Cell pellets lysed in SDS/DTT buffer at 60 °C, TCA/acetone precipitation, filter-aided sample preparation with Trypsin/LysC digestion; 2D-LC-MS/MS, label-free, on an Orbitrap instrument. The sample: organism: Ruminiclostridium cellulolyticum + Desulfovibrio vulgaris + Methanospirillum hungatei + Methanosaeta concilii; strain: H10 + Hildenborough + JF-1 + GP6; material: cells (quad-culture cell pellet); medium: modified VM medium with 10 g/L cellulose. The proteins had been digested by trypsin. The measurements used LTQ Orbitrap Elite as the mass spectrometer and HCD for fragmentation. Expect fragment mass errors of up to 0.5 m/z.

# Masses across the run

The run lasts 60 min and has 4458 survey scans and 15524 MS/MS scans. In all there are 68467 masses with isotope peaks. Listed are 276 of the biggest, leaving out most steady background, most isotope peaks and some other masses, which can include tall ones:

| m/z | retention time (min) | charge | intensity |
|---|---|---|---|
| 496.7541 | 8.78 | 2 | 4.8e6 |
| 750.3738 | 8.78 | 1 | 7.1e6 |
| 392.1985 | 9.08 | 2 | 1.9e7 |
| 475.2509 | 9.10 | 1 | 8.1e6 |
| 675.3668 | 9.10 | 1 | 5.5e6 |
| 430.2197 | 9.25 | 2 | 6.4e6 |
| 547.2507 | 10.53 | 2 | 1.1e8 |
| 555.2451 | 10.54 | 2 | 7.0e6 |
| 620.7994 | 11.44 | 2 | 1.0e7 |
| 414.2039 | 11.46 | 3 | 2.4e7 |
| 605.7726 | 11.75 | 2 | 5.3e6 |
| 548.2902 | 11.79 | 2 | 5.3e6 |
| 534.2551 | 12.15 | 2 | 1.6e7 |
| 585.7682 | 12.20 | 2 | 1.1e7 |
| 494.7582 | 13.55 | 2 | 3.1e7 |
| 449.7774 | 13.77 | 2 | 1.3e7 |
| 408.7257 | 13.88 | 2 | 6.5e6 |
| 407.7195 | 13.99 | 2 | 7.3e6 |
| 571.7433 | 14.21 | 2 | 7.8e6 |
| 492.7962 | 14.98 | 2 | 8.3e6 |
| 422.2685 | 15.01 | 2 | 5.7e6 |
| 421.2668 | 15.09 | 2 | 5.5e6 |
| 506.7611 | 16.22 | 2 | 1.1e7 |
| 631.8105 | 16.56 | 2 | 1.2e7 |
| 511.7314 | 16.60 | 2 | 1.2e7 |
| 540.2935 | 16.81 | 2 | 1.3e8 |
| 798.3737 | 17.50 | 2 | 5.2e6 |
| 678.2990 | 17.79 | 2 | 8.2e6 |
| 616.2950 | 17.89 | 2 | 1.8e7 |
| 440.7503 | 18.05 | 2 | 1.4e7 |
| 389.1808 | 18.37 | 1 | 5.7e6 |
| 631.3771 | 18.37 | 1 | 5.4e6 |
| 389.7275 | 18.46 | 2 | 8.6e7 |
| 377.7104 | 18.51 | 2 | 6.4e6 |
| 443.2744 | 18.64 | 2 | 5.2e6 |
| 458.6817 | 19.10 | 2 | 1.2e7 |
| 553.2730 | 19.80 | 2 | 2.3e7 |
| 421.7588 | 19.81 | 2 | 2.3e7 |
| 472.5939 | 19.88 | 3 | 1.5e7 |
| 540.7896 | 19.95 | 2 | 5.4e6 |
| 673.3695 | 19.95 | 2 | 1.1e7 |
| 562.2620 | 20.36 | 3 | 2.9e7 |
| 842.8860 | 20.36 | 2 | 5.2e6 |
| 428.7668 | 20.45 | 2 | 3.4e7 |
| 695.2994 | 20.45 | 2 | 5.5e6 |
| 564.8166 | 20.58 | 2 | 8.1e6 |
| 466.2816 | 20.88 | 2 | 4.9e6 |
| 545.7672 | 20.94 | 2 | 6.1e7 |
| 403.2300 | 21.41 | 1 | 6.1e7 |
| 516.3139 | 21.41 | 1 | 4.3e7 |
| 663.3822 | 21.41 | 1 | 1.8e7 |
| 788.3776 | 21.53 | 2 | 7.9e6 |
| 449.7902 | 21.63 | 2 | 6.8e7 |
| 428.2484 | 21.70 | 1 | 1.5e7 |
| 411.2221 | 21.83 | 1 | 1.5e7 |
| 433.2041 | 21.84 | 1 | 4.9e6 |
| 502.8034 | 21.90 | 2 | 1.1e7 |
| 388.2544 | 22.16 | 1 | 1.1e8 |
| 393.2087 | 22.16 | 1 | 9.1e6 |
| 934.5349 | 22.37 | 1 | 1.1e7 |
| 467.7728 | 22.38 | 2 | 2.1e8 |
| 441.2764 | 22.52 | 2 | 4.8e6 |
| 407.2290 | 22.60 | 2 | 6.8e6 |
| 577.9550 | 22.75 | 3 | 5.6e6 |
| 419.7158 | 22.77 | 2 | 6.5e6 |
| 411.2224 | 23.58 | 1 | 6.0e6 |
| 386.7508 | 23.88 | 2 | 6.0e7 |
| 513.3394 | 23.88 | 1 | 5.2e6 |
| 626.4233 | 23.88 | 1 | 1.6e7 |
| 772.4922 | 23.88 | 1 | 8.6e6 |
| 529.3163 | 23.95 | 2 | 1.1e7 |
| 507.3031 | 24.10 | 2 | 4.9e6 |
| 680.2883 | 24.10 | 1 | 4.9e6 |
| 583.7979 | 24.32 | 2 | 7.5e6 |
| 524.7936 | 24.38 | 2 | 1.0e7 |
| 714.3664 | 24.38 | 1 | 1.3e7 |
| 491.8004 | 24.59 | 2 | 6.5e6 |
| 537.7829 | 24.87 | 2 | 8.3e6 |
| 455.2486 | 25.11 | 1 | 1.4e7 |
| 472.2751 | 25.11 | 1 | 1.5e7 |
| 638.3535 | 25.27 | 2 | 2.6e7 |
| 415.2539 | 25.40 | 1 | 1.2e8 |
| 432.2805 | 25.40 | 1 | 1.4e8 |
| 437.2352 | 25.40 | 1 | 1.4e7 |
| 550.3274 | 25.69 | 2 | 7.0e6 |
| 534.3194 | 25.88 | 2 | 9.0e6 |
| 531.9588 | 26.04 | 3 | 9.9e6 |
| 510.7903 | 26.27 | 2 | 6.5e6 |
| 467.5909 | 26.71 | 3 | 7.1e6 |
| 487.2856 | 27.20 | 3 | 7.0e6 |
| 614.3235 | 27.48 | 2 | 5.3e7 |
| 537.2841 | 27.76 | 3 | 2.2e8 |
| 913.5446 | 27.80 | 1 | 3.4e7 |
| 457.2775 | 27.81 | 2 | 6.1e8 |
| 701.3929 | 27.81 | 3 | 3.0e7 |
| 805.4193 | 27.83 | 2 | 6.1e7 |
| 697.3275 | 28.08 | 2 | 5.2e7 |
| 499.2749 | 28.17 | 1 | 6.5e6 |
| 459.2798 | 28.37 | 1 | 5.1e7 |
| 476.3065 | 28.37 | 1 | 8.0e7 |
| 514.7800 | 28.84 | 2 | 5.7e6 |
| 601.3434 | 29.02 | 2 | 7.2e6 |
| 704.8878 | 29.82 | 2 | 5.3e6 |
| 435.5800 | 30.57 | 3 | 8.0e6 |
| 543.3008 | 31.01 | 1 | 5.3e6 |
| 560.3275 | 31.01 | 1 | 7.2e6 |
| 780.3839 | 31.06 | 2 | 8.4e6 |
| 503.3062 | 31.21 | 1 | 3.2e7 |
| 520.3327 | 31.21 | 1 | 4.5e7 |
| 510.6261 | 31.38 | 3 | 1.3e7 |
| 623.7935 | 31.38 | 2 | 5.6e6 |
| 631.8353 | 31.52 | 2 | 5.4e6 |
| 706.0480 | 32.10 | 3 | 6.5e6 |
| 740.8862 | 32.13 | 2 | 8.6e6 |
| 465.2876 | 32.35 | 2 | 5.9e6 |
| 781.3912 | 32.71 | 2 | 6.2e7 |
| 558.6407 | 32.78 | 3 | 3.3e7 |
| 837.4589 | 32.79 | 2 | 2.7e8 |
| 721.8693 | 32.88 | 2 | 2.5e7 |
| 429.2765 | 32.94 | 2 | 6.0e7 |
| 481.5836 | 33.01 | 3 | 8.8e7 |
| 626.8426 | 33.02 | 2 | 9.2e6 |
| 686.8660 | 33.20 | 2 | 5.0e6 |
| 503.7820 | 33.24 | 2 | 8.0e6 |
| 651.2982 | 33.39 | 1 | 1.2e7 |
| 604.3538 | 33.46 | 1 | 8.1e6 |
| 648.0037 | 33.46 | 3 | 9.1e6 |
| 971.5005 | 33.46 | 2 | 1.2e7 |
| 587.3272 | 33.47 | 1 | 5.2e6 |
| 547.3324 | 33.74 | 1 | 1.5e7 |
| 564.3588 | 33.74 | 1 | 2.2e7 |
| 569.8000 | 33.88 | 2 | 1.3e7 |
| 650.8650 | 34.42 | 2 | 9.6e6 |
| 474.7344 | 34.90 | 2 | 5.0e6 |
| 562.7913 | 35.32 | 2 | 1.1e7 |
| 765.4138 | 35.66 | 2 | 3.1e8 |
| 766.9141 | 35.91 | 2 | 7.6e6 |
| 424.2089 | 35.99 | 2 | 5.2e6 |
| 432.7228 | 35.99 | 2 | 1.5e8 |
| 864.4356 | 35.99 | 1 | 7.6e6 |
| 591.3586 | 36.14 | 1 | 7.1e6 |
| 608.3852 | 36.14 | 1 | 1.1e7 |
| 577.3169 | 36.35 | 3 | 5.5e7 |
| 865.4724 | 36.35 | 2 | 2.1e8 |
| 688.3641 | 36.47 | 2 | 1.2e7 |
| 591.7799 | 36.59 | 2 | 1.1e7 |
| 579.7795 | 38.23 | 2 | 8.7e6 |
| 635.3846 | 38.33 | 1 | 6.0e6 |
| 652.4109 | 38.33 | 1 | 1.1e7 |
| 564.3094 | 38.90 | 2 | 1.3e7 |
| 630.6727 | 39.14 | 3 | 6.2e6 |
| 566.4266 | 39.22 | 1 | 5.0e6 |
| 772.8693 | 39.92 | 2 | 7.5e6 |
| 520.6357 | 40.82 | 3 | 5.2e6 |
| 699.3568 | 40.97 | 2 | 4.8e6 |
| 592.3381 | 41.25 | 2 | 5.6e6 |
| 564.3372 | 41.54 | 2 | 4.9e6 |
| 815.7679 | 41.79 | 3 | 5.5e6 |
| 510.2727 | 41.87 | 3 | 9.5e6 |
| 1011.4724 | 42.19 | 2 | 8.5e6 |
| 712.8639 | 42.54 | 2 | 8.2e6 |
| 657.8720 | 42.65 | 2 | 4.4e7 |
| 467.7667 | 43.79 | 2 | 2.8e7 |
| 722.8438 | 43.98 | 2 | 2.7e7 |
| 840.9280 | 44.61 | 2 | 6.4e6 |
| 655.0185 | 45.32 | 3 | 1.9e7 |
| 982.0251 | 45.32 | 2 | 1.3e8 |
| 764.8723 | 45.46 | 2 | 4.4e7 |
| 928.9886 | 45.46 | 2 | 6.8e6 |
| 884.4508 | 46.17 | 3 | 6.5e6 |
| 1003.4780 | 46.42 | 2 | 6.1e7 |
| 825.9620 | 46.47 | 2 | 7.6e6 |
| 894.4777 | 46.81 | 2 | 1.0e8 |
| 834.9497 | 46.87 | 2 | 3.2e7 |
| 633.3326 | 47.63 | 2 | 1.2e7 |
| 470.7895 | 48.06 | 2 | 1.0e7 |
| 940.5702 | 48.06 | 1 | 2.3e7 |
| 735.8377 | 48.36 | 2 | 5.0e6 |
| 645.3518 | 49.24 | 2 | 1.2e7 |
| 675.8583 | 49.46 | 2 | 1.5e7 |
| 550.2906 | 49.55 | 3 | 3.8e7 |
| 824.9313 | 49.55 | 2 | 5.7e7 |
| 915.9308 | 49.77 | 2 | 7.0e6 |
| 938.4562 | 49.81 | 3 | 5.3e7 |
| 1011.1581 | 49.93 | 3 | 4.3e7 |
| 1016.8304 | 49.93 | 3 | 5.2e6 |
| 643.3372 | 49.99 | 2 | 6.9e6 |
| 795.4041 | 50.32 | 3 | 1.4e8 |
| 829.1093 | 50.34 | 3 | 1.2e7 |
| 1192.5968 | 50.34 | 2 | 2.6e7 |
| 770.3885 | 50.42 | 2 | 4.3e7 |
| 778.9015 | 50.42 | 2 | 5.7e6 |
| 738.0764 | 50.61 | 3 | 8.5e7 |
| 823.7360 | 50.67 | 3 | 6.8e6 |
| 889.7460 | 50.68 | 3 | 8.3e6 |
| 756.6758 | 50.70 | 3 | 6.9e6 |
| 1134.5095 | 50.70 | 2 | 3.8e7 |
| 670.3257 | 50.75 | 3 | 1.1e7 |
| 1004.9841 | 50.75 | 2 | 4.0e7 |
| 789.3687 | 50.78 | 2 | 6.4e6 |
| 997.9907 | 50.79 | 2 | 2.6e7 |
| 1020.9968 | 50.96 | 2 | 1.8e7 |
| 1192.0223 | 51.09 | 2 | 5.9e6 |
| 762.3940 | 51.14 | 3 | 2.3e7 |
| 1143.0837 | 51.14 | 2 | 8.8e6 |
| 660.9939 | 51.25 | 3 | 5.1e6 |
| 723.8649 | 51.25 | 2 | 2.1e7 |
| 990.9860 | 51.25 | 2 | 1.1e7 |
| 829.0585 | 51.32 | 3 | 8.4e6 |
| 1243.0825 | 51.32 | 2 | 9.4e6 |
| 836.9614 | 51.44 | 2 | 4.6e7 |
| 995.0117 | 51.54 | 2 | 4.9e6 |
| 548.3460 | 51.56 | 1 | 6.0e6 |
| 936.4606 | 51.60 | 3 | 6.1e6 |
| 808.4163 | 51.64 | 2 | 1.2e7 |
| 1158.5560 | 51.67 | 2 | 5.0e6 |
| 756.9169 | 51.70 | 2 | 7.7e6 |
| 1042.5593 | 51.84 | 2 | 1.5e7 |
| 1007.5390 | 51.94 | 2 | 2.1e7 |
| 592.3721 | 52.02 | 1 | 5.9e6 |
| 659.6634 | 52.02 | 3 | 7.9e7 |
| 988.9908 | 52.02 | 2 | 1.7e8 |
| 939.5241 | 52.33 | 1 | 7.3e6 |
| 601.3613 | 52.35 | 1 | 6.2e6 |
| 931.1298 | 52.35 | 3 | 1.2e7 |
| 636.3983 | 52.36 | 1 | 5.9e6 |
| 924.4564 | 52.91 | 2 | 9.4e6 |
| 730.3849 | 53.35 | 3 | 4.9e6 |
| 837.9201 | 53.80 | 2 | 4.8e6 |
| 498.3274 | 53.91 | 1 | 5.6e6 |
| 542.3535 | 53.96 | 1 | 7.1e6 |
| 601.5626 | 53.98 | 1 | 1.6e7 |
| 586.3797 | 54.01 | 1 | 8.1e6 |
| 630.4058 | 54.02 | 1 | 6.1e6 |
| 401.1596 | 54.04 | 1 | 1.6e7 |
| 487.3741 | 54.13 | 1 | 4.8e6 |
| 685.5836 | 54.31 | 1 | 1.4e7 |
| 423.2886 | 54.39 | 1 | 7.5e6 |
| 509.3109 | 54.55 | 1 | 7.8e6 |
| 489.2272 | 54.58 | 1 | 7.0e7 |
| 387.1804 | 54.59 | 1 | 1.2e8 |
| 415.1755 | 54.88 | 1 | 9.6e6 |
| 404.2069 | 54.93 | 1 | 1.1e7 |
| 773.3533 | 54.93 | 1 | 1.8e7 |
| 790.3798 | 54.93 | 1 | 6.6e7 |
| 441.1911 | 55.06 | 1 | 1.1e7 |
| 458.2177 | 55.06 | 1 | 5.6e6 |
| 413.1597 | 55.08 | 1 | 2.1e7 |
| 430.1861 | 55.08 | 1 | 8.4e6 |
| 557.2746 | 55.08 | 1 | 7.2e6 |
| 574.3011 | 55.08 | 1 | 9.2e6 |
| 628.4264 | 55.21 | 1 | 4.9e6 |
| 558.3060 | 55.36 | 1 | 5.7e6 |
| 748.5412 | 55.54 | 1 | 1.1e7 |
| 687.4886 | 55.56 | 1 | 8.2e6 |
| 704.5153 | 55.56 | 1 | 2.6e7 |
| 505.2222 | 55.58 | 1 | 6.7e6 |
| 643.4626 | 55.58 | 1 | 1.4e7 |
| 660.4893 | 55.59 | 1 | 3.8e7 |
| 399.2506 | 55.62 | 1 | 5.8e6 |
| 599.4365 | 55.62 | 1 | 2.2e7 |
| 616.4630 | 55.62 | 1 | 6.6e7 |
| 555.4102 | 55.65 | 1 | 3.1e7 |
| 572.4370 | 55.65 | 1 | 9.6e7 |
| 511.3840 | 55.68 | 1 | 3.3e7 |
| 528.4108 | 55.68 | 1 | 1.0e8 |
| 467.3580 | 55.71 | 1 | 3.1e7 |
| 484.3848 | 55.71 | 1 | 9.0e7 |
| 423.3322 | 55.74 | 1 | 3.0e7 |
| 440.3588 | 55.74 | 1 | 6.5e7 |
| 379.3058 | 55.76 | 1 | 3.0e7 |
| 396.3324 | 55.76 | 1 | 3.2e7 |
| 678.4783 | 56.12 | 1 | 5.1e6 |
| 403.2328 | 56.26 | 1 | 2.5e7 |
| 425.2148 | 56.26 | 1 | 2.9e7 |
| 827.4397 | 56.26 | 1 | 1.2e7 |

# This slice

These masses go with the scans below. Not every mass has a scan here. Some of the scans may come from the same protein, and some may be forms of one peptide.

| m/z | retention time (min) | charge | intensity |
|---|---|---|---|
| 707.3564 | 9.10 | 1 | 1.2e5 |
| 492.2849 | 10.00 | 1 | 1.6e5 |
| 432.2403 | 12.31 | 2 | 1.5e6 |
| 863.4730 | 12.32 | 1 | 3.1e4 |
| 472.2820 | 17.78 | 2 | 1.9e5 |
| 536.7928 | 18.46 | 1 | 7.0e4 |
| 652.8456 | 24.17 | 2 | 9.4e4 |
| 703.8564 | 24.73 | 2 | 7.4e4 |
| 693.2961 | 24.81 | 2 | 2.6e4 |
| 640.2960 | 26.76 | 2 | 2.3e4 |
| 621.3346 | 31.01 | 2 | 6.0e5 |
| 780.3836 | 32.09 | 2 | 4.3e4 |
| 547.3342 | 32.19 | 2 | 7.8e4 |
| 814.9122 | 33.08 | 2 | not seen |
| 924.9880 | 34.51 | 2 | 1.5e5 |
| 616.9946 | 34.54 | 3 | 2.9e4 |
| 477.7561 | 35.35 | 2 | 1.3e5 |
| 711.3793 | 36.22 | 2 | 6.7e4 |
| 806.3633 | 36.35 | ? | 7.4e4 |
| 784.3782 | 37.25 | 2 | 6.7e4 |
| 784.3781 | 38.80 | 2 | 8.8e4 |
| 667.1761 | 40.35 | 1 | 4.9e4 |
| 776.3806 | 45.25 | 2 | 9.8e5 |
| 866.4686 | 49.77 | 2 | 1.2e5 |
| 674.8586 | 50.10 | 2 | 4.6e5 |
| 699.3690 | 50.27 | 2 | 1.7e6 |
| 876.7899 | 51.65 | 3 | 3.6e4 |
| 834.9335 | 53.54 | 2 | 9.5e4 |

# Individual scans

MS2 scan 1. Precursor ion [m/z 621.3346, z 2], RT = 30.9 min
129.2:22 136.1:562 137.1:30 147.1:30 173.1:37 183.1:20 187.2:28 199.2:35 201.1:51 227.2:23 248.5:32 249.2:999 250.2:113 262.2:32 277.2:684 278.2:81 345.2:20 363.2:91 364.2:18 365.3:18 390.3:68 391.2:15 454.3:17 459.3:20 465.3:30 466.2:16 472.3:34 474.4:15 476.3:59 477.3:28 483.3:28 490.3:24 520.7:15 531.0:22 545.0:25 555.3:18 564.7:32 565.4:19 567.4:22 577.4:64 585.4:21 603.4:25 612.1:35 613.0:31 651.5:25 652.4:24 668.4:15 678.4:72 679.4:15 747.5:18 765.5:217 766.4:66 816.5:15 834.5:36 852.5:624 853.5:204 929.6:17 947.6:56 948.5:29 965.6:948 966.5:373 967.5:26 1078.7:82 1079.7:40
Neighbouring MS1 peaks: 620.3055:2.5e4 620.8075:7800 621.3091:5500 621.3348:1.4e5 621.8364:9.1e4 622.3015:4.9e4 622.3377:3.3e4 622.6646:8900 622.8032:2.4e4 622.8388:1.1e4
Annotated peaks:
147.1 → y1
262.2 → y2
363.2 → y3
476.3 → y4
577.4 → y5
678.4 → y6
765.5 → y7
852.5 → y8
965.6 → y9
483.3 → y9²⁺
1078.7 → y10
277.2 → b2
390.3 → b3
477.3 → b4
766.4 → b7
129.2 → y1-H2O
747.5 → y7-H2O
834.5 → y8-H2O
947.6 → y9-H2O
249.2 → a2
364.2 → y3 13C
391.2 → b3 13C
679.4 → y6 13C
853.5 → y8 13C
966.5 → y9 13C
1079.7 → y10 13C
Top hit: YLLSSTTLTDK (prob. 99%)
From: cellulase (Ccel_1207, B8I0I9)

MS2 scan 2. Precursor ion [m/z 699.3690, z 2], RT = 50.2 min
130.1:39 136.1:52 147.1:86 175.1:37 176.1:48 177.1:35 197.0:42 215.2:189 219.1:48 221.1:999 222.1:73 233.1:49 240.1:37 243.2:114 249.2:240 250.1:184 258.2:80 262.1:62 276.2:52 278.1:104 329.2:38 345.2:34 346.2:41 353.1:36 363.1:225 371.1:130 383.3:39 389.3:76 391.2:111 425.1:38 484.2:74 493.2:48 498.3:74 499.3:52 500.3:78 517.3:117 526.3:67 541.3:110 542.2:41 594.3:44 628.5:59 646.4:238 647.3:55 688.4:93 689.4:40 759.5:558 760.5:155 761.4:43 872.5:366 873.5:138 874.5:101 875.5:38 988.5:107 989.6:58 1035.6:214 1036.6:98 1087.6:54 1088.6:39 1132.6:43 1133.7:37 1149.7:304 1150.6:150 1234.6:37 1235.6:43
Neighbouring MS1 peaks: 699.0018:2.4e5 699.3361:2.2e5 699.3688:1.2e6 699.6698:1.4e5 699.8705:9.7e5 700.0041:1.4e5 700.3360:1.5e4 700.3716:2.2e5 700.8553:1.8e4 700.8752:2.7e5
Annotated peaks:
147.1 → y1
276.2 → y2
389.3 → y3
517.3 → y4
646.4 → y5
759.5 → y6
872.5 → y7
1035.6 → y8
1149.7 → y9
249.2 → b2
363.1 → b3
526.3 → b4
130.1 → y1-NH3
258.2 → y2-H2O
500.3 → y4-NH3
1132.6 → y9-NH3
345.2 → b3-H2O
346.2 → b3-NH3
1234.6 → b10-NH3
221.1 → a2
498.3 → a4
136.1 → imm Y
647.3 → y5 13C
760.5 → y6 13C
873.5 → y7 13C
1036.6 → y8 13C
1133.7 → y9-NH3 13C
1150.6 → y9 13C
Top hit: TFNYIIEQLEK (prob. 99%)
From: Pyridoxal-5'-phosphate-dependent protein beta subunit (Ccel_0413, B8I5Y0)

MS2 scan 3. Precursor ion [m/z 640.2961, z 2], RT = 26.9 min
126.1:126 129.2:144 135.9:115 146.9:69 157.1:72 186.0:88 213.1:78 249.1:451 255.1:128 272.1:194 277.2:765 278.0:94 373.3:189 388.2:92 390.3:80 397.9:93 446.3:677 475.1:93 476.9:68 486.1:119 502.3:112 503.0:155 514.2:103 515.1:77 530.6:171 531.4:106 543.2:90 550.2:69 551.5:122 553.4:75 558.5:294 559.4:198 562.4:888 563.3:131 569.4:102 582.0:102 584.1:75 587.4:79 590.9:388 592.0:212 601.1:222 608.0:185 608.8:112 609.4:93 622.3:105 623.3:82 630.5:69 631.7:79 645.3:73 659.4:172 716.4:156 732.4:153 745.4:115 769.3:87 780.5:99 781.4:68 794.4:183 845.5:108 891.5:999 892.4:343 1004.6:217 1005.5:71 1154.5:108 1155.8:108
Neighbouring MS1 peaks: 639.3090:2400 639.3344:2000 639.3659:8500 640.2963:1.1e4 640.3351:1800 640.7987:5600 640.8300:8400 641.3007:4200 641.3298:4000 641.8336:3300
Annotated peaks:
272.1 → y2
373.3 → y3
486.1 → y4
780.5 → y6
562.4 → y9²⁺
590.9 → y10²⁺
794.4 → b7
255.1 → y2-NH3
129.2 → a2
Top hit: VGPDMM(ox)M(ox)LTPR (prob. 65%); else VGPDM(ox)M(ox)MLTPR (prob. 20%); else VGPDM(ox)MM(ox)LTPR (prob. 15%)
The peaks do not settle the modification site.
From: cellulase (Ccel_1207, B8I0I9)

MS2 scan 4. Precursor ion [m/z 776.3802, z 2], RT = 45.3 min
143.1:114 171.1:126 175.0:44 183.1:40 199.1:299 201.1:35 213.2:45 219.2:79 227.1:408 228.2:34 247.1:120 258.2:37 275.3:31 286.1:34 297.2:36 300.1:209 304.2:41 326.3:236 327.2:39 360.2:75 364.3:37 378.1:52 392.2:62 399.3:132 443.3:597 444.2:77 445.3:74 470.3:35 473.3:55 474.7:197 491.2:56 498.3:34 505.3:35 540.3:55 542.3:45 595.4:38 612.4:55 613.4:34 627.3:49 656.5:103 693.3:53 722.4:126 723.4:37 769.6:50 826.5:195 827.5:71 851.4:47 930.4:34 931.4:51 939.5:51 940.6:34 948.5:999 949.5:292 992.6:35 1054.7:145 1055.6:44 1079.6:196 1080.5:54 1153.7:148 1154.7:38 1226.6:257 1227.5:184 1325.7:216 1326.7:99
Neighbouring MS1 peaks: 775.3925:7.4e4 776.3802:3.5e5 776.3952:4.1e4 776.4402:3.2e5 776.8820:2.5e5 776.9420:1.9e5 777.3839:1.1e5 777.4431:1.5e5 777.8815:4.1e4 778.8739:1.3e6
Annotated peaks:
175.0 → y1
304.2 → y2
722.4 → y6
851.4 → y7
948.5 → y8
474.7 → y8²⁺
1079.6 → y9
540.3 → y9²⁺
1226.6 → y10
1325.7 → y11
227.1 → b2
326.3 → b3
473.3 → b4
286.1 → y2-H2O
930.4 → y8-H2O
931.4 → y8-NH3
199.1 → a2
723.4 → y6 13C
949.5 → y8 13C
1080.5 → y9 13C
1227.5 → y10 13C
1326.7 → y11 13C
Top hit: IIVFMPEGMTEER (prob. 99%)
From: Pyridoxal-5'-phosphate-dependent protein beta subunit (Ccel_0413, B8I5Y0)

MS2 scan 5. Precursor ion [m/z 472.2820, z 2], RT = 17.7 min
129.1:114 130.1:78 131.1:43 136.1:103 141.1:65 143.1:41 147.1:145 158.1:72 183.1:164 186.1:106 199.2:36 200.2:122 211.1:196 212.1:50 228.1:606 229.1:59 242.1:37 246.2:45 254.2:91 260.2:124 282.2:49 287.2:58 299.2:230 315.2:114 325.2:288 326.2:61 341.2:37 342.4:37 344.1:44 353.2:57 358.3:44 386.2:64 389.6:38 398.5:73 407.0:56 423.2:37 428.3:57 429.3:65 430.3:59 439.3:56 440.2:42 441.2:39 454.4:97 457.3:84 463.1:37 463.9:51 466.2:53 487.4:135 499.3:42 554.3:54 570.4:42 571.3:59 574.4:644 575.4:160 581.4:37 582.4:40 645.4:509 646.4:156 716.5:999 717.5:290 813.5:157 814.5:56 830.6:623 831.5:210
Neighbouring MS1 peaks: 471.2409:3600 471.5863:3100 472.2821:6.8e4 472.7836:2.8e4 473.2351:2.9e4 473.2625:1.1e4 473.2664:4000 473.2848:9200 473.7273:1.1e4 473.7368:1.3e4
Annotated peaks:
147.1 → y1
260.2 → y2
430.3 → y4
487.4 → y5
574.4 → y6
645.4 → y7
716.5 → y8
830.6 → y9
228.1 → b2
299.2 → b3
457.3 → b5
571.3 → b7
129.1 → y1-H2O
813.5 → y9-NH3
211.1 → b2-NH3
282.2 → b3-NH3
353.2 → b4-NH3
439.3 → b5-H2O
554.3 → b7-NH3
200.2 → a2
429.3 → a5
575.4 → y6 13C
646.4 → y7 13C
717.5 → y8 13C
814.5 → y9-NH3 13C
831.5 → y9 13C
Top hit: INAASGGLIK (prob. 99%)
From: cellulase (Ccel_1207, B8I0I9)

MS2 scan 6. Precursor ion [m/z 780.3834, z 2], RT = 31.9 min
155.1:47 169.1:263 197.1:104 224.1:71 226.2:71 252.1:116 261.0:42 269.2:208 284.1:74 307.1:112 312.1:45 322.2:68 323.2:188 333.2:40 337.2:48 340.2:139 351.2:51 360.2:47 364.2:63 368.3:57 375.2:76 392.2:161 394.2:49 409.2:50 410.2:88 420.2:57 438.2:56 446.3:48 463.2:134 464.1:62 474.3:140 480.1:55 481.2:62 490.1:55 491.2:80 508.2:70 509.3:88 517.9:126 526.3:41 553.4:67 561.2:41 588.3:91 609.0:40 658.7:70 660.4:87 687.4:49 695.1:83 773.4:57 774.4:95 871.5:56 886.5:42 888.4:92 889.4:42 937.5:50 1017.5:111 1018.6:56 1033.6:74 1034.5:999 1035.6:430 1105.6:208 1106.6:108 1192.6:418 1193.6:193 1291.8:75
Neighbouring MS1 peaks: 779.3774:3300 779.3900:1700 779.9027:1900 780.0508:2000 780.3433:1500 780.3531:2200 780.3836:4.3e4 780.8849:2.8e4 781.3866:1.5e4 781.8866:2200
Annotated peaks:
360.2 → y3
474.3 → y4
660.4 → y5
774.4 → y6
937.5 → y7
1034.5 → y8
517.9 → y8²⁺
1105.6 → y9
553.4 → y9²⁺
1192.6 → y10
1291.8 → y11
695.1 → y12²⁺
269.2 → b3
368.3 → b4
526.3 → b6
1017.5 → y8-NH3
155.1 → b2-NH3
252.1 → b3-NH3
351.2 → b4-NH3
438.2 → b5-NH3
508.2 → b6-H2O
509.3 → b6-NH3
340.2 → a4
1018.6 → y8-NH3 13C
1035.6 → y8 13C
1106.6 → y9 13C
1193.6 → y10 13C
Top hit: NGPVSAPYNWNNVK (prob. 99%)
From: cellulase (Ccel_1207, B8I0I9)

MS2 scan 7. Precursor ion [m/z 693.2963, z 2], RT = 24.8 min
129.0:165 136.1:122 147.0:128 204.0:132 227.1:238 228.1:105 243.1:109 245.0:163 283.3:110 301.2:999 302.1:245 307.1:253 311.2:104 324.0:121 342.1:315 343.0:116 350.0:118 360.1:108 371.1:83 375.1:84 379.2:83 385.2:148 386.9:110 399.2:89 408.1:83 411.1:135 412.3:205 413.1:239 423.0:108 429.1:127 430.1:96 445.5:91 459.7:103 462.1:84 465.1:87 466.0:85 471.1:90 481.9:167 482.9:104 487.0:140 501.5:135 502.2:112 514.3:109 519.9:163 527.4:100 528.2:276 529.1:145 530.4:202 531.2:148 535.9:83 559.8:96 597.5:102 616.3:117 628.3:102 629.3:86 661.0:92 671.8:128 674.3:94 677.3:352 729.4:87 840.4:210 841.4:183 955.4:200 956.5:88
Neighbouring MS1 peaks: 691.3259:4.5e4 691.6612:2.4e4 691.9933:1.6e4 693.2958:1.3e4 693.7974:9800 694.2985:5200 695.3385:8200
Annotated peaks:
147.0 → y1
204.0 → y2
301.2 → y3
429.1 → y4
530.4 → y5
677.3 → y6
840.4 → y7
955.4 → y8
245.0 → b2
360.1 → b3
129.0 → y1-H2O
227.1 → b2-H2O
342.1 → b3-H2O
413.1 → b4-H2O
528.2 → b5-H2O
136.1 → imm Y
956.5 → y8 13C
Top hit: EDDADYFTQPGK (prob. 99%)
From: Catalase (katA, Q72WJ8, Nitratidesulfovibrio vulgaris)

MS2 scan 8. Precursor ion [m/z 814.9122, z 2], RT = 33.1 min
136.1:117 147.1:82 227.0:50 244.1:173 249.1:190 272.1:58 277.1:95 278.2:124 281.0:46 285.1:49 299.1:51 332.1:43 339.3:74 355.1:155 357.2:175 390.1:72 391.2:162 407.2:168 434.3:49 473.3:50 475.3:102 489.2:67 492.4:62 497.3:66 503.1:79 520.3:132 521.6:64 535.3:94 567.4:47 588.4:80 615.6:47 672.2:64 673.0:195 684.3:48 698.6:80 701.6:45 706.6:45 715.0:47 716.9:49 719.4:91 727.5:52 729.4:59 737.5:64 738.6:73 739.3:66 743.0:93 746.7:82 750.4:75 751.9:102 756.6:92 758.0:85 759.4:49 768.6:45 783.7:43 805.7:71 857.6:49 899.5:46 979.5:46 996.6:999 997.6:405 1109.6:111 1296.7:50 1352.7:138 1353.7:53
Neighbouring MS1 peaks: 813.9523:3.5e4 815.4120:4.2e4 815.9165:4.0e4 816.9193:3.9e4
Annotated peaks:
147.1 → y1
434.3 → y4
535.3 → y5
698.6 → y6
899.5 → y8
996.6 → y9
1109.6 → y10
1352.7 → y12
277.1 → b2
391.2 → b3
520.3 → b4
979.5 → y9-NH3
503.1 → b4-NH3
249.1 → a2
492.4 → a4
136.1 → imm Y
997.6 → y9 13C
1353.7 → y12 13C
Top hit: IYNELPNSYTSSLK (prob. 99%)
From: HTH cro/C1-type domain-containing protein (Ccel_2864, B8I858)

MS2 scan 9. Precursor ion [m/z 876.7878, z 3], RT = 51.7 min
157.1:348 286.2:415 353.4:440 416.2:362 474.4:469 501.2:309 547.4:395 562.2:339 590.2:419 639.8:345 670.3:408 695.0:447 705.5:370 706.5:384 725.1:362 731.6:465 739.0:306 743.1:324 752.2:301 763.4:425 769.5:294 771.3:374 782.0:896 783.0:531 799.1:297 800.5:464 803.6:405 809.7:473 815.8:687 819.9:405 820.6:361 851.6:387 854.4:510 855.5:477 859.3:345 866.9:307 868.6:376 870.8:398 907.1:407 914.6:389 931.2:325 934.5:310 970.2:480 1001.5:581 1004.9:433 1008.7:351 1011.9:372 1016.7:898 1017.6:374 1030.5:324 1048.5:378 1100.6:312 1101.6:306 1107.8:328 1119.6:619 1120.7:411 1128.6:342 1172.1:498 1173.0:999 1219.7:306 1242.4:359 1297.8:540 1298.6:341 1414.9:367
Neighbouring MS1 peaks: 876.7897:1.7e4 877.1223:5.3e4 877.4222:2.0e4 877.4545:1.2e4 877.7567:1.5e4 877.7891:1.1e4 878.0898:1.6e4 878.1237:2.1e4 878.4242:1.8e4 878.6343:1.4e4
Annotated peaks:
416.2 → y3
705.5 → y6
820.6 → y7
1004.9 → y9
1119.6 → y10
695.0 → y13²⁺
1016.7 → y19²⁺
1172.1 → y22²⁺
782.0 → y22³⁺
815.8 → y23³⁺
286.2 → b3
769.5 → b8
1297.8 → b13
157.1 → a2 or y1-H2O
1120.7 → y10 13C
1298.6 → b13 13C
Top hit: SPTPTIGDINEDGLVDALDFAALKR (prob. 90%)
From: cellulase (Ccel_1207, B8I0I9)

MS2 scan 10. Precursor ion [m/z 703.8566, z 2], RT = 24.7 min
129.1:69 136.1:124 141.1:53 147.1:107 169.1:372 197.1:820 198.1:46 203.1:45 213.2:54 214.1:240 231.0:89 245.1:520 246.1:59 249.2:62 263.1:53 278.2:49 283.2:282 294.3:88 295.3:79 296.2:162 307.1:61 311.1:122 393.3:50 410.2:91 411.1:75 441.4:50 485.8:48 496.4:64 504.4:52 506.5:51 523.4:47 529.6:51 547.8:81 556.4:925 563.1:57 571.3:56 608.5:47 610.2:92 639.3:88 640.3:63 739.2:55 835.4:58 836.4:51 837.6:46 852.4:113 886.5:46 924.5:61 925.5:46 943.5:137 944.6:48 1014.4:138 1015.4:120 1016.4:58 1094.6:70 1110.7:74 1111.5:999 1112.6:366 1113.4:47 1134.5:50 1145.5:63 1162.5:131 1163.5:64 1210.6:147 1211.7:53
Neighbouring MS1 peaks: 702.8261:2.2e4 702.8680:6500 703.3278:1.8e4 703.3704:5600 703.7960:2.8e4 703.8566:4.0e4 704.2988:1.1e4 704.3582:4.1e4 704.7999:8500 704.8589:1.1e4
Annotated peaks:
147.1 → y1
294.3 → y2
571.3 → y4
886.5 → y7
943.5 → y8
1014.4 → y9
1111.5 → y10
556.4 → y10²⁺
1210.6 → y11
197.1 → b2
296.2 → b3
393.3 → b4
836.4 → b9
129.1 → y1-H2O
278.2 → b3-H2O
169.1 → a2
136.1 → imm Y
944.6 → y8 13C
1112.6 → y10 13C
1211.7 → y11 13C
Top hit: VPVPAGNNSYNFK (prob. 99%)
From: Uncharacterized protein (Ccel_3461, B8I286)

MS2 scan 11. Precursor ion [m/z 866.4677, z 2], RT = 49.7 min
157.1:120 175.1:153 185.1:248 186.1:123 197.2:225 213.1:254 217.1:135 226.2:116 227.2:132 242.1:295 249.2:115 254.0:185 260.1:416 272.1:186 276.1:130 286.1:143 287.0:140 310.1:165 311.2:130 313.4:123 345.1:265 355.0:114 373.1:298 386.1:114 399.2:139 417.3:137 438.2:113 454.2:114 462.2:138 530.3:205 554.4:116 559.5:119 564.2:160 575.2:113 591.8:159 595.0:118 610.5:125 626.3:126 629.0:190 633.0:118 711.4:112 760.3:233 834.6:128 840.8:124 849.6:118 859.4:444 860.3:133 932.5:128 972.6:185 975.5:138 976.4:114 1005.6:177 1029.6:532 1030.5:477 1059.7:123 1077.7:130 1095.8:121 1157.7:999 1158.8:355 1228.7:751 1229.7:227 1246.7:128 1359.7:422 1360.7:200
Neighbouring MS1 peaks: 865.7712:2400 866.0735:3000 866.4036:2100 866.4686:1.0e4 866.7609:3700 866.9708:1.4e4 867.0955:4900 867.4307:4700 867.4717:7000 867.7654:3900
Annotated peaks:
175.1 → y1
530.3 → y4
859.4 → y7
1029.6 → y9
1157.7 → y10
1228.7 → y11
1359.7 → y12
260.1 → b3
373.1 → b4
575.2 → b6
157.1 → y1-H2O
242.1 → b3-H2O
345.1 → a4
760.3 → y6 or b8
972.6 → y8 or b10
860.3 → y7 13C
1158.8 → y10 13C
1229.7 → y11 13C
1360.7 → y12 13C
Top hit: TSALMAQGIVTEEILR (prob. 99%)
From: DNA-(apurinic or apyrimidinic site) lyase (Ccel_3329, B8I162)

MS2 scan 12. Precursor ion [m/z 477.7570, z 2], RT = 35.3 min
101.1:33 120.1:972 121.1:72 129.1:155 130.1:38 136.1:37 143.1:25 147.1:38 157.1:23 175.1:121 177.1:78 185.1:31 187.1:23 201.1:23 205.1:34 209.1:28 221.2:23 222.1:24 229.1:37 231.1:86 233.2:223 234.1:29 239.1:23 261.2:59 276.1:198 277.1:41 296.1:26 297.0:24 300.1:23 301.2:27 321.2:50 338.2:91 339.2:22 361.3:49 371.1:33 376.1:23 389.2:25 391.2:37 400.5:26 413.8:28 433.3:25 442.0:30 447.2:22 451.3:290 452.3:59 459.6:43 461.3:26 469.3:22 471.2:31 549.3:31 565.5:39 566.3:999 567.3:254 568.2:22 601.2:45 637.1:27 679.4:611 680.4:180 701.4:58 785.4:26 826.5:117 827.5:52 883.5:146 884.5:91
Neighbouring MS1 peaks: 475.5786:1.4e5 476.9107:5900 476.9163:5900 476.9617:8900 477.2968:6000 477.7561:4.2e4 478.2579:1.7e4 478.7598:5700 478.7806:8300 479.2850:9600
Annotated peaks: -
Top hit: no peptide assigned

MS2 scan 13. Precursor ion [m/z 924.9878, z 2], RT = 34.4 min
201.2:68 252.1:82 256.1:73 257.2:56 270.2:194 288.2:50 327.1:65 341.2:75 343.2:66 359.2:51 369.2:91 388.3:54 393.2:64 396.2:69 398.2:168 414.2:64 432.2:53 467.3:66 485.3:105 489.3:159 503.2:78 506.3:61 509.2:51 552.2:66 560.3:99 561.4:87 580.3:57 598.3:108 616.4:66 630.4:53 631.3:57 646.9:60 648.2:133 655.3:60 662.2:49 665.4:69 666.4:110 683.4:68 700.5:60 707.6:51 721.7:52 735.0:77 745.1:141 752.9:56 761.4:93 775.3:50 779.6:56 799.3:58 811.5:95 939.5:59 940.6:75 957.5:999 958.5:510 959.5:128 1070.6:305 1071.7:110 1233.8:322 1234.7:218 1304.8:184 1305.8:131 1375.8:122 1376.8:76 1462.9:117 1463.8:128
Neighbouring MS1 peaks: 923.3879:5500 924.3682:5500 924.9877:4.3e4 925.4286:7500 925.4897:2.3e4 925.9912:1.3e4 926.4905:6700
Annotated peaks:
388.3 → y3
489.3 → y4
560.3 → y5
631.3 → y6
957.5 → y9
1070.6 → y10
1233.8 → y11
1304.8 → y12
1375.8 → y13
1462.9 → y14
201.2 → b2
288.2 → b3
616.4 → b7
779.6 → b8
939.5 → y9-H2O
940.6 → y9-NH3
270.2 → b3-H2O
369.2 → b4-H2O
598.3 → b7-H2O
761.4 → b8-H2O
359.2 → a4
958.5 → y9 13C
1071.7 → y10 13C
1234.7 → y11 13C
1305.8 → y12 13C
1376.8 → y13 13C
1463.8 → y14 13C
Top hit: ISSVSAAYIPDNAATLQK (prob. 99%)
From: Uncharacterized protein (Ccel_3461, B8I286)

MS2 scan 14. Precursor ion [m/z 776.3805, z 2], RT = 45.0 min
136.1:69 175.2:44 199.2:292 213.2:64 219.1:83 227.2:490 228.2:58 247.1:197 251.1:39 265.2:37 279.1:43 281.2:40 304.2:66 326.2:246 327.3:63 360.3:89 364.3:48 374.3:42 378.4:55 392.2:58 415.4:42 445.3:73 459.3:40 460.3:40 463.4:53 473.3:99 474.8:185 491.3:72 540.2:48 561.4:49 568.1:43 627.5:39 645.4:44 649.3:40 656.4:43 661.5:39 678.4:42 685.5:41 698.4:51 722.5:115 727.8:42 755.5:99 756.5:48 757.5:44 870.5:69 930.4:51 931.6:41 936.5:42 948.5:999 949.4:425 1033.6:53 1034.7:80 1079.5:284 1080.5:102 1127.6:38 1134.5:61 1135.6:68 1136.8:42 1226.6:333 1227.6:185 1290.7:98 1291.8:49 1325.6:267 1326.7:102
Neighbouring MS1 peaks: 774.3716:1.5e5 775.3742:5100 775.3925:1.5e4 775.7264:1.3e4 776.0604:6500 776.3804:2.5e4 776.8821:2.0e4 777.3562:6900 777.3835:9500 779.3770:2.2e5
Same precursor as scan 4 and at about the same time. Shared peaks include that scan's y1, y2, y6, y8, y8²⁺, y9, y10 and y11.
Annotated peaks:
175.2 → y1
304.2 → y2
722.5 → y6
948.5 → y8
474.8 → y8²⁺
1079.5 → y9
1226.6 → y10
1325.6 → y11
227.2 → b2
326.2 → b3
473.3 → b4
930.4 → y8-H2O
199.2 → a2
445.3 → a4
949.4 → y8 13C
1080.5 → y9 13C
1227.6 → y10 13C
1326.7 → y11 13C
Top hit: IIVFMPEGMTEER (prob. 99%)
From: Pyridoxal-5'-phosphate-dependent protein beta subunit (Ccel_0413, B8I5Y0)

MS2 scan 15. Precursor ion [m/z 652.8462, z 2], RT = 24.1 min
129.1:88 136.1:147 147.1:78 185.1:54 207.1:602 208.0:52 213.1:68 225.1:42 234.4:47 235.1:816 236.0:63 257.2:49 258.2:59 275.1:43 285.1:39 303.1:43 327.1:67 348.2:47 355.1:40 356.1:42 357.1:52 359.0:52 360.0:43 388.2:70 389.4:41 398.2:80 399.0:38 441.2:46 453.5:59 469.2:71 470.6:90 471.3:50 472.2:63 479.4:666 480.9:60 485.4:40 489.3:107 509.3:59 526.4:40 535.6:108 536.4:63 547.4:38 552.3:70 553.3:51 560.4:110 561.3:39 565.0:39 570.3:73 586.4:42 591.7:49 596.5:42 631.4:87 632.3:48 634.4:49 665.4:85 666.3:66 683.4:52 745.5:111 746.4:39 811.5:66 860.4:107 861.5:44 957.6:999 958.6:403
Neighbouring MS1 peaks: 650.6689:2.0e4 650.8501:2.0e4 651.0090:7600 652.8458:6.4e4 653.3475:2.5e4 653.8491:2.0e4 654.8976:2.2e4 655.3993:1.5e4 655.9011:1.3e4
Against scan 13, this peptide measures about 544.28 Da lighter. Shared peaks include that scan's y4, y6 and y9. Shifted by that mass: scan 13's b8 to 235.1 (b2 here).
Annotated peaks:
147.1 → y1
275.1 → y2
489.3 → y4
631.4 → y6
745.5 → y7
860.4 → y8
957.6 → y9
479.4 → y9²⁺
235.1 → b2
348.2 → b3
129.1 → y1-H2O
257.2 → y2-H2O
258.2 → y2-NH3
471.3 → y4-H2O
207.1 → a2
560.4 → y5 or b5
136.1 → imm Y
632.3 → y6 13C
746.4 → y7 13C
861.5 → y8 13C
958.6 → y9 13C
Top hit: AYIPDNAATLQK (prob. 99%)
From: Uncharacterized protein (Ccel_3461, B8I286)

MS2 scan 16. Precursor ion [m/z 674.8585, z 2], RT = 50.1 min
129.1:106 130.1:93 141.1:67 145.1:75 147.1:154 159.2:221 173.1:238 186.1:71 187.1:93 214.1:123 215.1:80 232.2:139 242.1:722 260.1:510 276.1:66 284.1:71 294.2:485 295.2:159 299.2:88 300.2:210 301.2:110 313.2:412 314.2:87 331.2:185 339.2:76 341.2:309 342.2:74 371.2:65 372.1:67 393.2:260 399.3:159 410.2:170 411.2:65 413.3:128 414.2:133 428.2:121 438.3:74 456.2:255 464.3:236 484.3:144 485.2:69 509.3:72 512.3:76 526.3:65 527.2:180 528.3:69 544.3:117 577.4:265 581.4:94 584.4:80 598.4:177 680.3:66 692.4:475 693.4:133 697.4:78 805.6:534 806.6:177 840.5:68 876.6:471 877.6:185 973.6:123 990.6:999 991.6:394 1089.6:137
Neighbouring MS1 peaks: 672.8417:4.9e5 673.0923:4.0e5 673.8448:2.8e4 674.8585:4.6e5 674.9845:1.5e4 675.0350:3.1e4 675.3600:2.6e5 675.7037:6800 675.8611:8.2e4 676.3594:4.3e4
Annotated peaks:
147.1 → y1
294.2 → y2
393.2 → y3
464.3 → y4
577.4 → y5
692.4 → y6
805.6 → y7
876.6 → y8
990.6 → y9
1089.6 → y10
173.1 → b2
260.1 → b3
544.3 → b6
129.1 → y1-H2O
276.1 → y2-H2O
973.6 → y9-NH3
242.1 → b3-H2O
341.2 → b4-H2O
456.2 → b5-NH3
526.3 → b6-H2O
527.2 → b6-NH3
145.1 → a2
232.2 → a3
331.2 → a4
528.3 → b6-NH3 13C
693.4 → y6 13C
806.6 → y7 13C
877.6 → y8 13C
991.6 → y9 13C
Top hit: DGSVNAIDLAVFK (prob. 99%)
From: cellulase (Ccel_1207, B8I0I9)

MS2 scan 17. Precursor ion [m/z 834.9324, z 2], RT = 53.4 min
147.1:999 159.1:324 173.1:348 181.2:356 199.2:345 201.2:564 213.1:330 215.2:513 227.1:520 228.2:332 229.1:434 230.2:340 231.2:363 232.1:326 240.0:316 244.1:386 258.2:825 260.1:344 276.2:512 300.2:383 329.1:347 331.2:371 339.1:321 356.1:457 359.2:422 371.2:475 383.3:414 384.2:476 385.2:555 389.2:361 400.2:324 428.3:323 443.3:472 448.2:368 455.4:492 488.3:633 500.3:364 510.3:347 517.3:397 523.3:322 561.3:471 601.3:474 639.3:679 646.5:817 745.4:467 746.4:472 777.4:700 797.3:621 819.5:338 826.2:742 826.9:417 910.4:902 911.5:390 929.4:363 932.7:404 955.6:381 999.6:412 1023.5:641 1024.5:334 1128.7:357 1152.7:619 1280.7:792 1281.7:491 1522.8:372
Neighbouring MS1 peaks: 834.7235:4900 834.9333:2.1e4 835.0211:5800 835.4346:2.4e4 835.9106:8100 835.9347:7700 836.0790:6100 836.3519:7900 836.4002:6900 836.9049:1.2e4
Against scan 2, the neutral mass is about 271.13 Da heavier. Shared peaks include scan 2's y1, y2, y3, y4 and y5. Moved by the same mass: scan 2's b4 to 797.3 (b6 here).
Annotated peaks:
147.1 → y1
276.2 → y2
389.2 → y3
517.3 → y4
646.5 → y5
797.3 → b6
910.4 → b7
1023.5 → b8
1152.7 → b9
1280.7 → b10
1522.8 → b12
244.1 → a2
826.2 → p-H2O²⁺
911.5 → b7 13C
1024.5 → b8 13C
1281.7 → b10 13C
Top hit: DRTFNYIIEQLEK (prob. 95%)
From: Pyridoxal-5'-phosphate-dependent protein beta subunit (Ccel_0413, B8I5Y0)

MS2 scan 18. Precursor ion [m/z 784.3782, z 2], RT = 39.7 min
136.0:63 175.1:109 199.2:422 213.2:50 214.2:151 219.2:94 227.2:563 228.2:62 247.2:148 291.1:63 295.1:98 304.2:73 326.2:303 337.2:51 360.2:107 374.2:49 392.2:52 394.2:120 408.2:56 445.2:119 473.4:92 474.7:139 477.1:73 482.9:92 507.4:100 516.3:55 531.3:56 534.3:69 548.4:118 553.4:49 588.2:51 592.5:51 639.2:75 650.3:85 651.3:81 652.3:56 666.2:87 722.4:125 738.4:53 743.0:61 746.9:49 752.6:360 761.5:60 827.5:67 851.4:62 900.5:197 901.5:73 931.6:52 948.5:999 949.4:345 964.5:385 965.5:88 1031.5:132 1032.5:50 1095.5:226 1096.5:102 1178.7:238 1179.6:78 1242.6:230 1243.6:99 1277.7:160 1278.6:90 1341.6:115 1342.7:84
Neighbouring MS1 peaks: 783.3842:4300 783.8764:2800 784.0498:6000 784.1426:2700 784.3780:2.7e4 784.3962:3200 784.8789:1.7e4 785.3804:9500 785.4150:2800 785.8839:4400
Against scan 14, this peptide measures about 16.00 Da heavier. Recurring here: scan 14's b2, b3, b4, y1, y2, y6, y8 and y8²⁺. Moved by the same mass: that scan's y9 to 1095.5, y10 to 1242.6, y11 to 1341.6.
Annotated peaks:
175.1 → y1
304.2 → y2
534.3 → y4
722.4 → y6
851.4 → y7
948.5 → y8
474.7 → y8²⁺
1095.5 → y9
548.4 → y9²⁺
1242.6 → y10
1341.6 → y11
227.2 → b2
326.2 → b3
473.4 → b4
516.3 → y4-H2O
199.2 → a2
949.4 → y8 13C
1096.5 → y9 13C
1243.6 → y10 13C
1342.7 → y11 13C
Top hit: IIVFM(ox)PEGMTEER (prob. 95%)
From: Pyridoxal-5'-phosphate-dependent protein beta subunit (Ccel_0413, B8I5Y0)

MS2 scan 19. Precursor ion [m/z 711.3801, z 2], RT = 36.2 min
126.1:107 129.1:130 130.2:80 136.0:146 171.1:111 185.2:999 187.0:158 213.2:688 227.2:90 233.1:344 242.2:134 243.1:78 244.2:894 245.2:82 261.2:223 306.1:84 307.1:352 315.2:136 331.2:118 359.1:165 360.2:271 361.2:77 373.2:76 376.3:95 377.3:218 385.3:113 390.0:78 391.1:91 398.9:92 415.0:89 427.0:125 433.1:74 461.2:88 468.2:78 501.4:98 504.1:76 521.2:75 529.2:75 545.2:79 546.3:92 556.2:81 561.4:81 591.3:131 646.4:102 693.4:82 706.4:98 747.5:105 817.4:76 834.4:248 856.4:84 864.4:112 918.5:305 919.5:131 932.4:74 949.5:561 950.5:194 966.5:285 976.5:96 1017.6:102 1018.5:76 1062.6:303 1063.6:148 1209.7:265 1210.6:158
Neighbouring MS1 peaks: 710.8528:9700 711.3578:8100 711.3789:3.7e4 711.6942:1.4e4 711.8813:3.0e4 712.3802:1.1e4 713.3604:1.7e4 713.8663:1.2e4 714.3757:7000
Annotated peaks:
244.2 → y2
359.1 → y3
646.4 → y6
747.5 → y7
834.4 → y8
949.5 → y9
1062.6 → y10
1209.7 → y11
213.2 → b2
360.2 → b3
1063.6 → b10
129.1 → y1-H2O
227.2 → y2-NH3
817.4 → y8-NH3
932.4 → y9-NH3
185.2 → a2
361.2 → b3 13C
950.5 → y9 13C
1210.6 → y11 13C
Top hit: IVFLDSTSTVN(deam)PK (prob. 98%)
From: Uncharacterized protein (Ccel_3461, B8I286)

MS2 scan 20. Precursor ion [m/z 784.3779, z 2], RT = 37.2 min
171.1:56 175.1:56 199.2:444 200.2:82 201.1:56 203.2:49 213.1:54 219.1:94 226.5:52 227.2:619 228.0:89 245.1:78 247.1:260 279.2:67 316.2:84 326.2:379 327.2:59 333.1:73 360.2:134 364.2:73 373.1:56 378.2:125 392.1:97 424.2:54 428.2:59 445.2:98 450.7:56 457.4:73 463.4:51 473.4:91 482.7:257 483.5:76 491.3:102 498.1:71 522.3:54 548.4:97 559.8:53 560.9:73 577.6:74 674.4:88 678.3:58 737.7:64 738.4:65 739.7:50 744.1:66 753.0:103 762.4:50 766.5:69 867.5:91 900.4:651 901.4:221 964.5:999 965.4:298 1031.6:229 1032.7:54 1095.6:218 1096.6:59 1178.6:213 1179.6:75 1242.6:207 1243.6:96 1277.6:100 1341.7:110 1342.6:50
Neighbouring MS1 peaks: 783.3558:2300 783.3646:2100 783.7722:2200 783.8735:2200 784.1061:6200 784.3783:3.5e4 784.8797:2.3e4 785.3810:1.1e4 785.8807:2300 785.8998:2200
Same precursor as scan 18, but 3 min earlier. A modification may sit on another residue here, which would move the fragments between the two sites. Shared peaks include scan 18's b2, b3, b4, y1, y9, y9²⁺, y10 and y11.
Annotated peaks:
175.1 → y1
738.4 → y6
867.5 → y7
964.5 → y8
482.7 → y8²⁺
1095.6 → y9
548.4 → y9²⁺
1242.6 → y10
1341.7 → y11
227.2 → b2
326.2 → b3
473.4 → b4
199.2 → a2
965.4 → y8 13C
1096.6 → y9 13C
1243.6 → y10 13C
1342.6 → y11 13C
Top hit: IIVFMPEGM(ox)TEER (prob. 99%)
From: Pyridoxal-5'-phosphate-dependent protein beta subunit (Ccel_0413, B8I5Y0)

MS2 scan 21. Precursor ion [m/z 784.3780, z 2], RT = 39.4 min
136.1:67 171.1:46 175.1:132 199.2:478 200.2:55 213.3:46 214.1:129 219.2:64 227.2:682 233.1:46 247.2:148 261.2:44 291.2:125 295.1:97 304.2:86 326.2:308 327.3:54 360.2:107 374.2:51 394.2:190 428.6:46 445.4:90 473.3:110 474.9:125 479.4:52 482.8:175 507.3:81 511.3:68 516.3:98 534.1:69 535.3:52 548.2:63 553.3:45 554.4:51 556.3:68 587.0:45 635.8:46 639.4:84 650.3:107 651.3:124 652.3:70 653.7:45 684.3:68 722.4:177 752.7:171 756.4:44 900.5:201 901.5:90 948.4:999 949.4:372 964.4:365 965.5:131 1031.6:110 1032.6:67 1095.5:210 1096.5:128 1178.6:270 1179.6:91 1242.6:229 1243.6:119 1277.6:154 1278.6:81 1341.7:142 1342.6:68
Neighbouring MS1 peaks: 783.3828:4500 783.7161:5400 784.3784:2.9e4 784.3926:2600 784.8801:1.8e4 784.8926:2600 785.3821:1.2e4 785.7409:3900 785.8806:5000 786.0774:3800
Same precursor as scan 20, but 2 min later. A modification may sit on another residue here, which would move the fragments between the two sites. The peaks in common include scan 20's b2, b3, b4, y1, y9, y9²⁺, y10 and y11.
Annotated peaks:
175.1 → y1
304.2 → y2
722.4 → y6
948.4 → y8
474.9 → y8²⁺
1095.5 → y9
548.2 → y9²⁺
1242.6 → y10
1341.7 → y11
227.2 → b2
326.2 → b3
473.3 → b4
516.3 → y4-H2O
199.2 → a2
445.4 → a4
949.4 → y8 13C
1096.5 → y9 13C
1243.6 → y10 13C
1342.6 → y11 13C
Top hit: IIVFM(ox)PEGMTEER (prob. 75%); else IIVFMPEGM(ox)TEER (prob. 25%)
The peaks do not settle the modification site.
From: Pyridoxal-5'-phosphate-dependent protein beta subunit (Ccel_0413, B8I5Y0)

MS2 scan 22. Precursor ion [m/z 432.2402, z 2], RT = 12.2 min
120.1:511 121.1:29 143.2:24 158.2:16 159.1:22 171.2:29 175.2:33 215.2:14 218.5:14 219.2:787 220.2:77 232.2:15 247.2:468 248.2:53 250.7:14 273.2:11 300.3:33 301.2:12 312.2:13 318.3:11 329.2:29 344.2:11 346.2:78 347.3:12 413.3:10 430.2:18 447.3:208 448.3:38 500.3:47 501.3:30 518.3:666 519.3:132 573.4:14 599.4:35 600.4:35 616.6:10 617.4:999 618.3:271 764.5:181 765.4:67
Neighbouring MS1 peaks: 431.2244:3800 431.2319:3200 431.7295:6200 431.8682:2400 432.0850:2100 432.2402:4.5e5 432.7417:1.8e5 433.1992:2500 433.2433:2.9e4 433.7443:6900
Annotated peaks:
175.2 → y1
447.3 → y4
518.3 → y5
617.4 → y6
764.5 → y7
247.2 → b2
329.2 → y3-NH3
599.4 → y6-H2O
300.3 → y6-H2O²⁺
219.2 → a2
120.1 → imm F
448.3 → y4 13C
519.3 → y5 13C
618.3 → y6 13C
765.4 → y7 13C
Top hit: VFVATNGR (prob. 99%)
From: cellulase (Ccel_1207, B8I0I9)

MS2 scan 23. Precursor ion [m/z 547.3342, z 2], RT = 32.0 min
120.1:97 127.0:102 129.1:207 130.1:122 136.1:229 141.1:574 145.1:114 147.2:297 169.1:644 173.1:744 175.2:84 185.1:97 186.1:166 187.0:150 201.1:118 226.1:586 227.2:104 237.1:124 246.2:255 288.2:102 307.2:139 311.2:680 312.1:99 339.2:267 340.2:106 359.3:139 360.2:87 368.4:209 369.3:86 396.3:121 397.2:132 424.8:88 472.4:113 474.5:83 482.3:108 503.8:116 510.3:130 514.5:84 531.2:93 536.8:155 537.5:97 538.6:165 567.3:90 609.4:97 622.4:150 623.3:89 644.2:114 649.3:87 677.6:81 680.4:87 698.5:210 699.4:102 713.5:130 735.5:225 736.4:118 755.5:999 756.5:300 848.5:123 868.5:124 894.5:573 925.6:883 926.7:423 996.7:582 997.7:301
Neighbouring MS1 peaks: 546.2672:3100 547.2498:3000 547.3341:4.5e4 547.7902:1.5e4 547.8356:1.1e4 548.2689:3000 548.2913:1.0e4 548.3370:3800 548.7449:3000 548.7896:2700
Annotated peaks:
147.2 → y1
246.2 → y2
359.3 → y3
472.4 → y4
698.5 → y6
755.5 → y7
868.5 → y8
925.6 → y9
996.7 → y10
169.1 → b2
226.1 → b3
339.2 → b4
396.3 → b5
622.4 → b7
735.5 → b8
848.5 → b9
129.1 → y1-H2O
680.4 → y6-H2O
141.1 → a2
311.2 → a4
538.6 → p-H2O²⁺
699.4 → y6 13C
736.4 → b8 13C
756.5 → y7 13C
926.7 → y9 13C
997.7 → y10 13C
Top hit: PAGIGPEIIVK (prob. 99%)
From: 4-hydroxythreonine-4-phosphate dehydrogenase (Ccel_2603, B8I6T9)

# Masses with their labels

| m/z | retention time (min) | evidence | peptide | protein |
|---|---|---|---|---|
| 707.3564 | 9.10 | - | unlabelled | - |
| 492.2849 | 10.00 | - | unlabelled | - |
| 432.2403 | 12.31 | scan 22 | VFVATNGR | cellulase (B8I0I9) |
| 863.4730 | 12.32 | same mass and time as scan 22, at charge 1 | VFVATNGR | cellulase (B8I0I9) |
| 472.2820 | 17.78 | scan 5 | INAASGGLIK | cellulase (B8I0I9) |
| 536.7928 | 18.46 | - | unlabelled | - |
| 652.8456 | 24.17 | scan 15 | AYIPDNAATLQK | Uncharacterized protein (B8I286) |
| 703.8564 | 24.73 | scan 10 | VPVPAGNNSYNFK | Uncharacterized protein (B8I286) |
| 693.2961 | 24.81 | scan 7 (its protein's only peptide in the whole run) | EDDADYFTQPGK | katA (rests on one peptide) |
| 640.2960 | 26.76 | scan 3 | VGPDMM(ox)M(ox)LTPR (site uncertain) | cellulase (B8I0I9) |
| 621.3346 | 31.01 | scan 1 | YLLSSTTLTDK | cellulase (B8I0I9) |
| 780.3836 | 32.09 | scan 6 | NGPVSAPYNWNNVK | cellulase (B8I0I9) |
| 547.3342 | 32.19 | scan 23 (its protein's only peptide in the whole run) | PAGIGPEIIVK | 4-hydroxythreonine-4-phosphate dehydrogenase (B8I6T9) (rests on one peptide) |
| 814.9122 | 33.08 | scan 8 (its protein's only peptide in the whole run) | IYNELPNSYTSSLK | HTH cro/C1-type domain-containing protein (B8I858) (rests on one peptide) |
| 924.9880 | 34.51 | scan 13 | ISSVSAAYIPDNAATLQK | Uncharacterized protein (B8I286) |
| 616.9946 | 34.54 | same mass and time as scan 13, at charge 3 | ISSVSAAYIPDNAATLQK | Uncharacterized protein (B8I286) |
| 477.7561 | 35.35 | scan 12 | unlabelled | - |
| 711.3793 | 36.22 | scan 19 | IVFLDSTSTVN(deam)PK | Uncharacterized protein (B8I286) |
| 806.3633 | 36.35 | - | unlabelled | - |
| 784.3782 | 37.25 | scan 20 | IIVFMPEGM(ox)TEER | Pyridoxal-5'-phosphate-dependent protein beta subunit (B8I5Y0) |
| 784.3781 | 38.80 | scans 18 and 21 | IIVFM(ox)PEGMTEER | Pyridoxal-5'-phosphate-dependent protein beta subunit (B8I5Y0) |
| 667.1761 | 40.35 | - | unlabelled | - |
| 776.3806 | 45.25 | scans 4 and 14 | IIVFMPEGMTEER | Pyridoxal-5'-phosphate-dependent protein beta subunit (B8I5Y0) |
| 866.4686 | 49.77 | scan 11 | TSALMAQGIVTEEILR | DNA-(apurinic or apyrimidinic site) lyase (B8I162) |
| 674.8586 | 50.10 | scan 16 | DGSVNAIDLAVFK | cellulase (B8I0I9) |
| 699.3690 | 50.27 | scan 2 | TFNYIIEQLEK | Pyridoxal-5'-phosphate-dependent protein beta subunit (B8I5Y0) |
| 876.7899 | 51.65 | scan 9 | SPTPTIGDINEDGLVDALDFAALKR | cellulase (B8I0I9) |
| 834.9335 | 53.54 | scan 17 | DRTFNYIIEQLEK | Pyridoxal-5'-phosphate-dependent protein beta subunit (B8I5Y0) |

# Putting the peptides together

- Scans 1, 3, 5, 6, 9, 16 and 22: 7 peptides of cellulase (Ccel_1207, B8I0I9). These scans cover residues 31-44, 418-427, 523-533, 788-795, 806-841 and 851-863 of its 873 residues.
- Scans 2, 4, 14, 17, 18, 20 and 21: 3 peptides of Pyridoxal-5'-phosphate-dependent protein beta subunit (Ccel_0413, B8I5Y0). These scans cover residues 50-62 and 95-107 of its 326 residues.
- Scans 10, 13, 15 and 19: 4 peptides of Uncharacterized protein (Ccel_3461, B8I286). These scans cover residues 20-37, 192-204 and 358-370 of its 386 residues.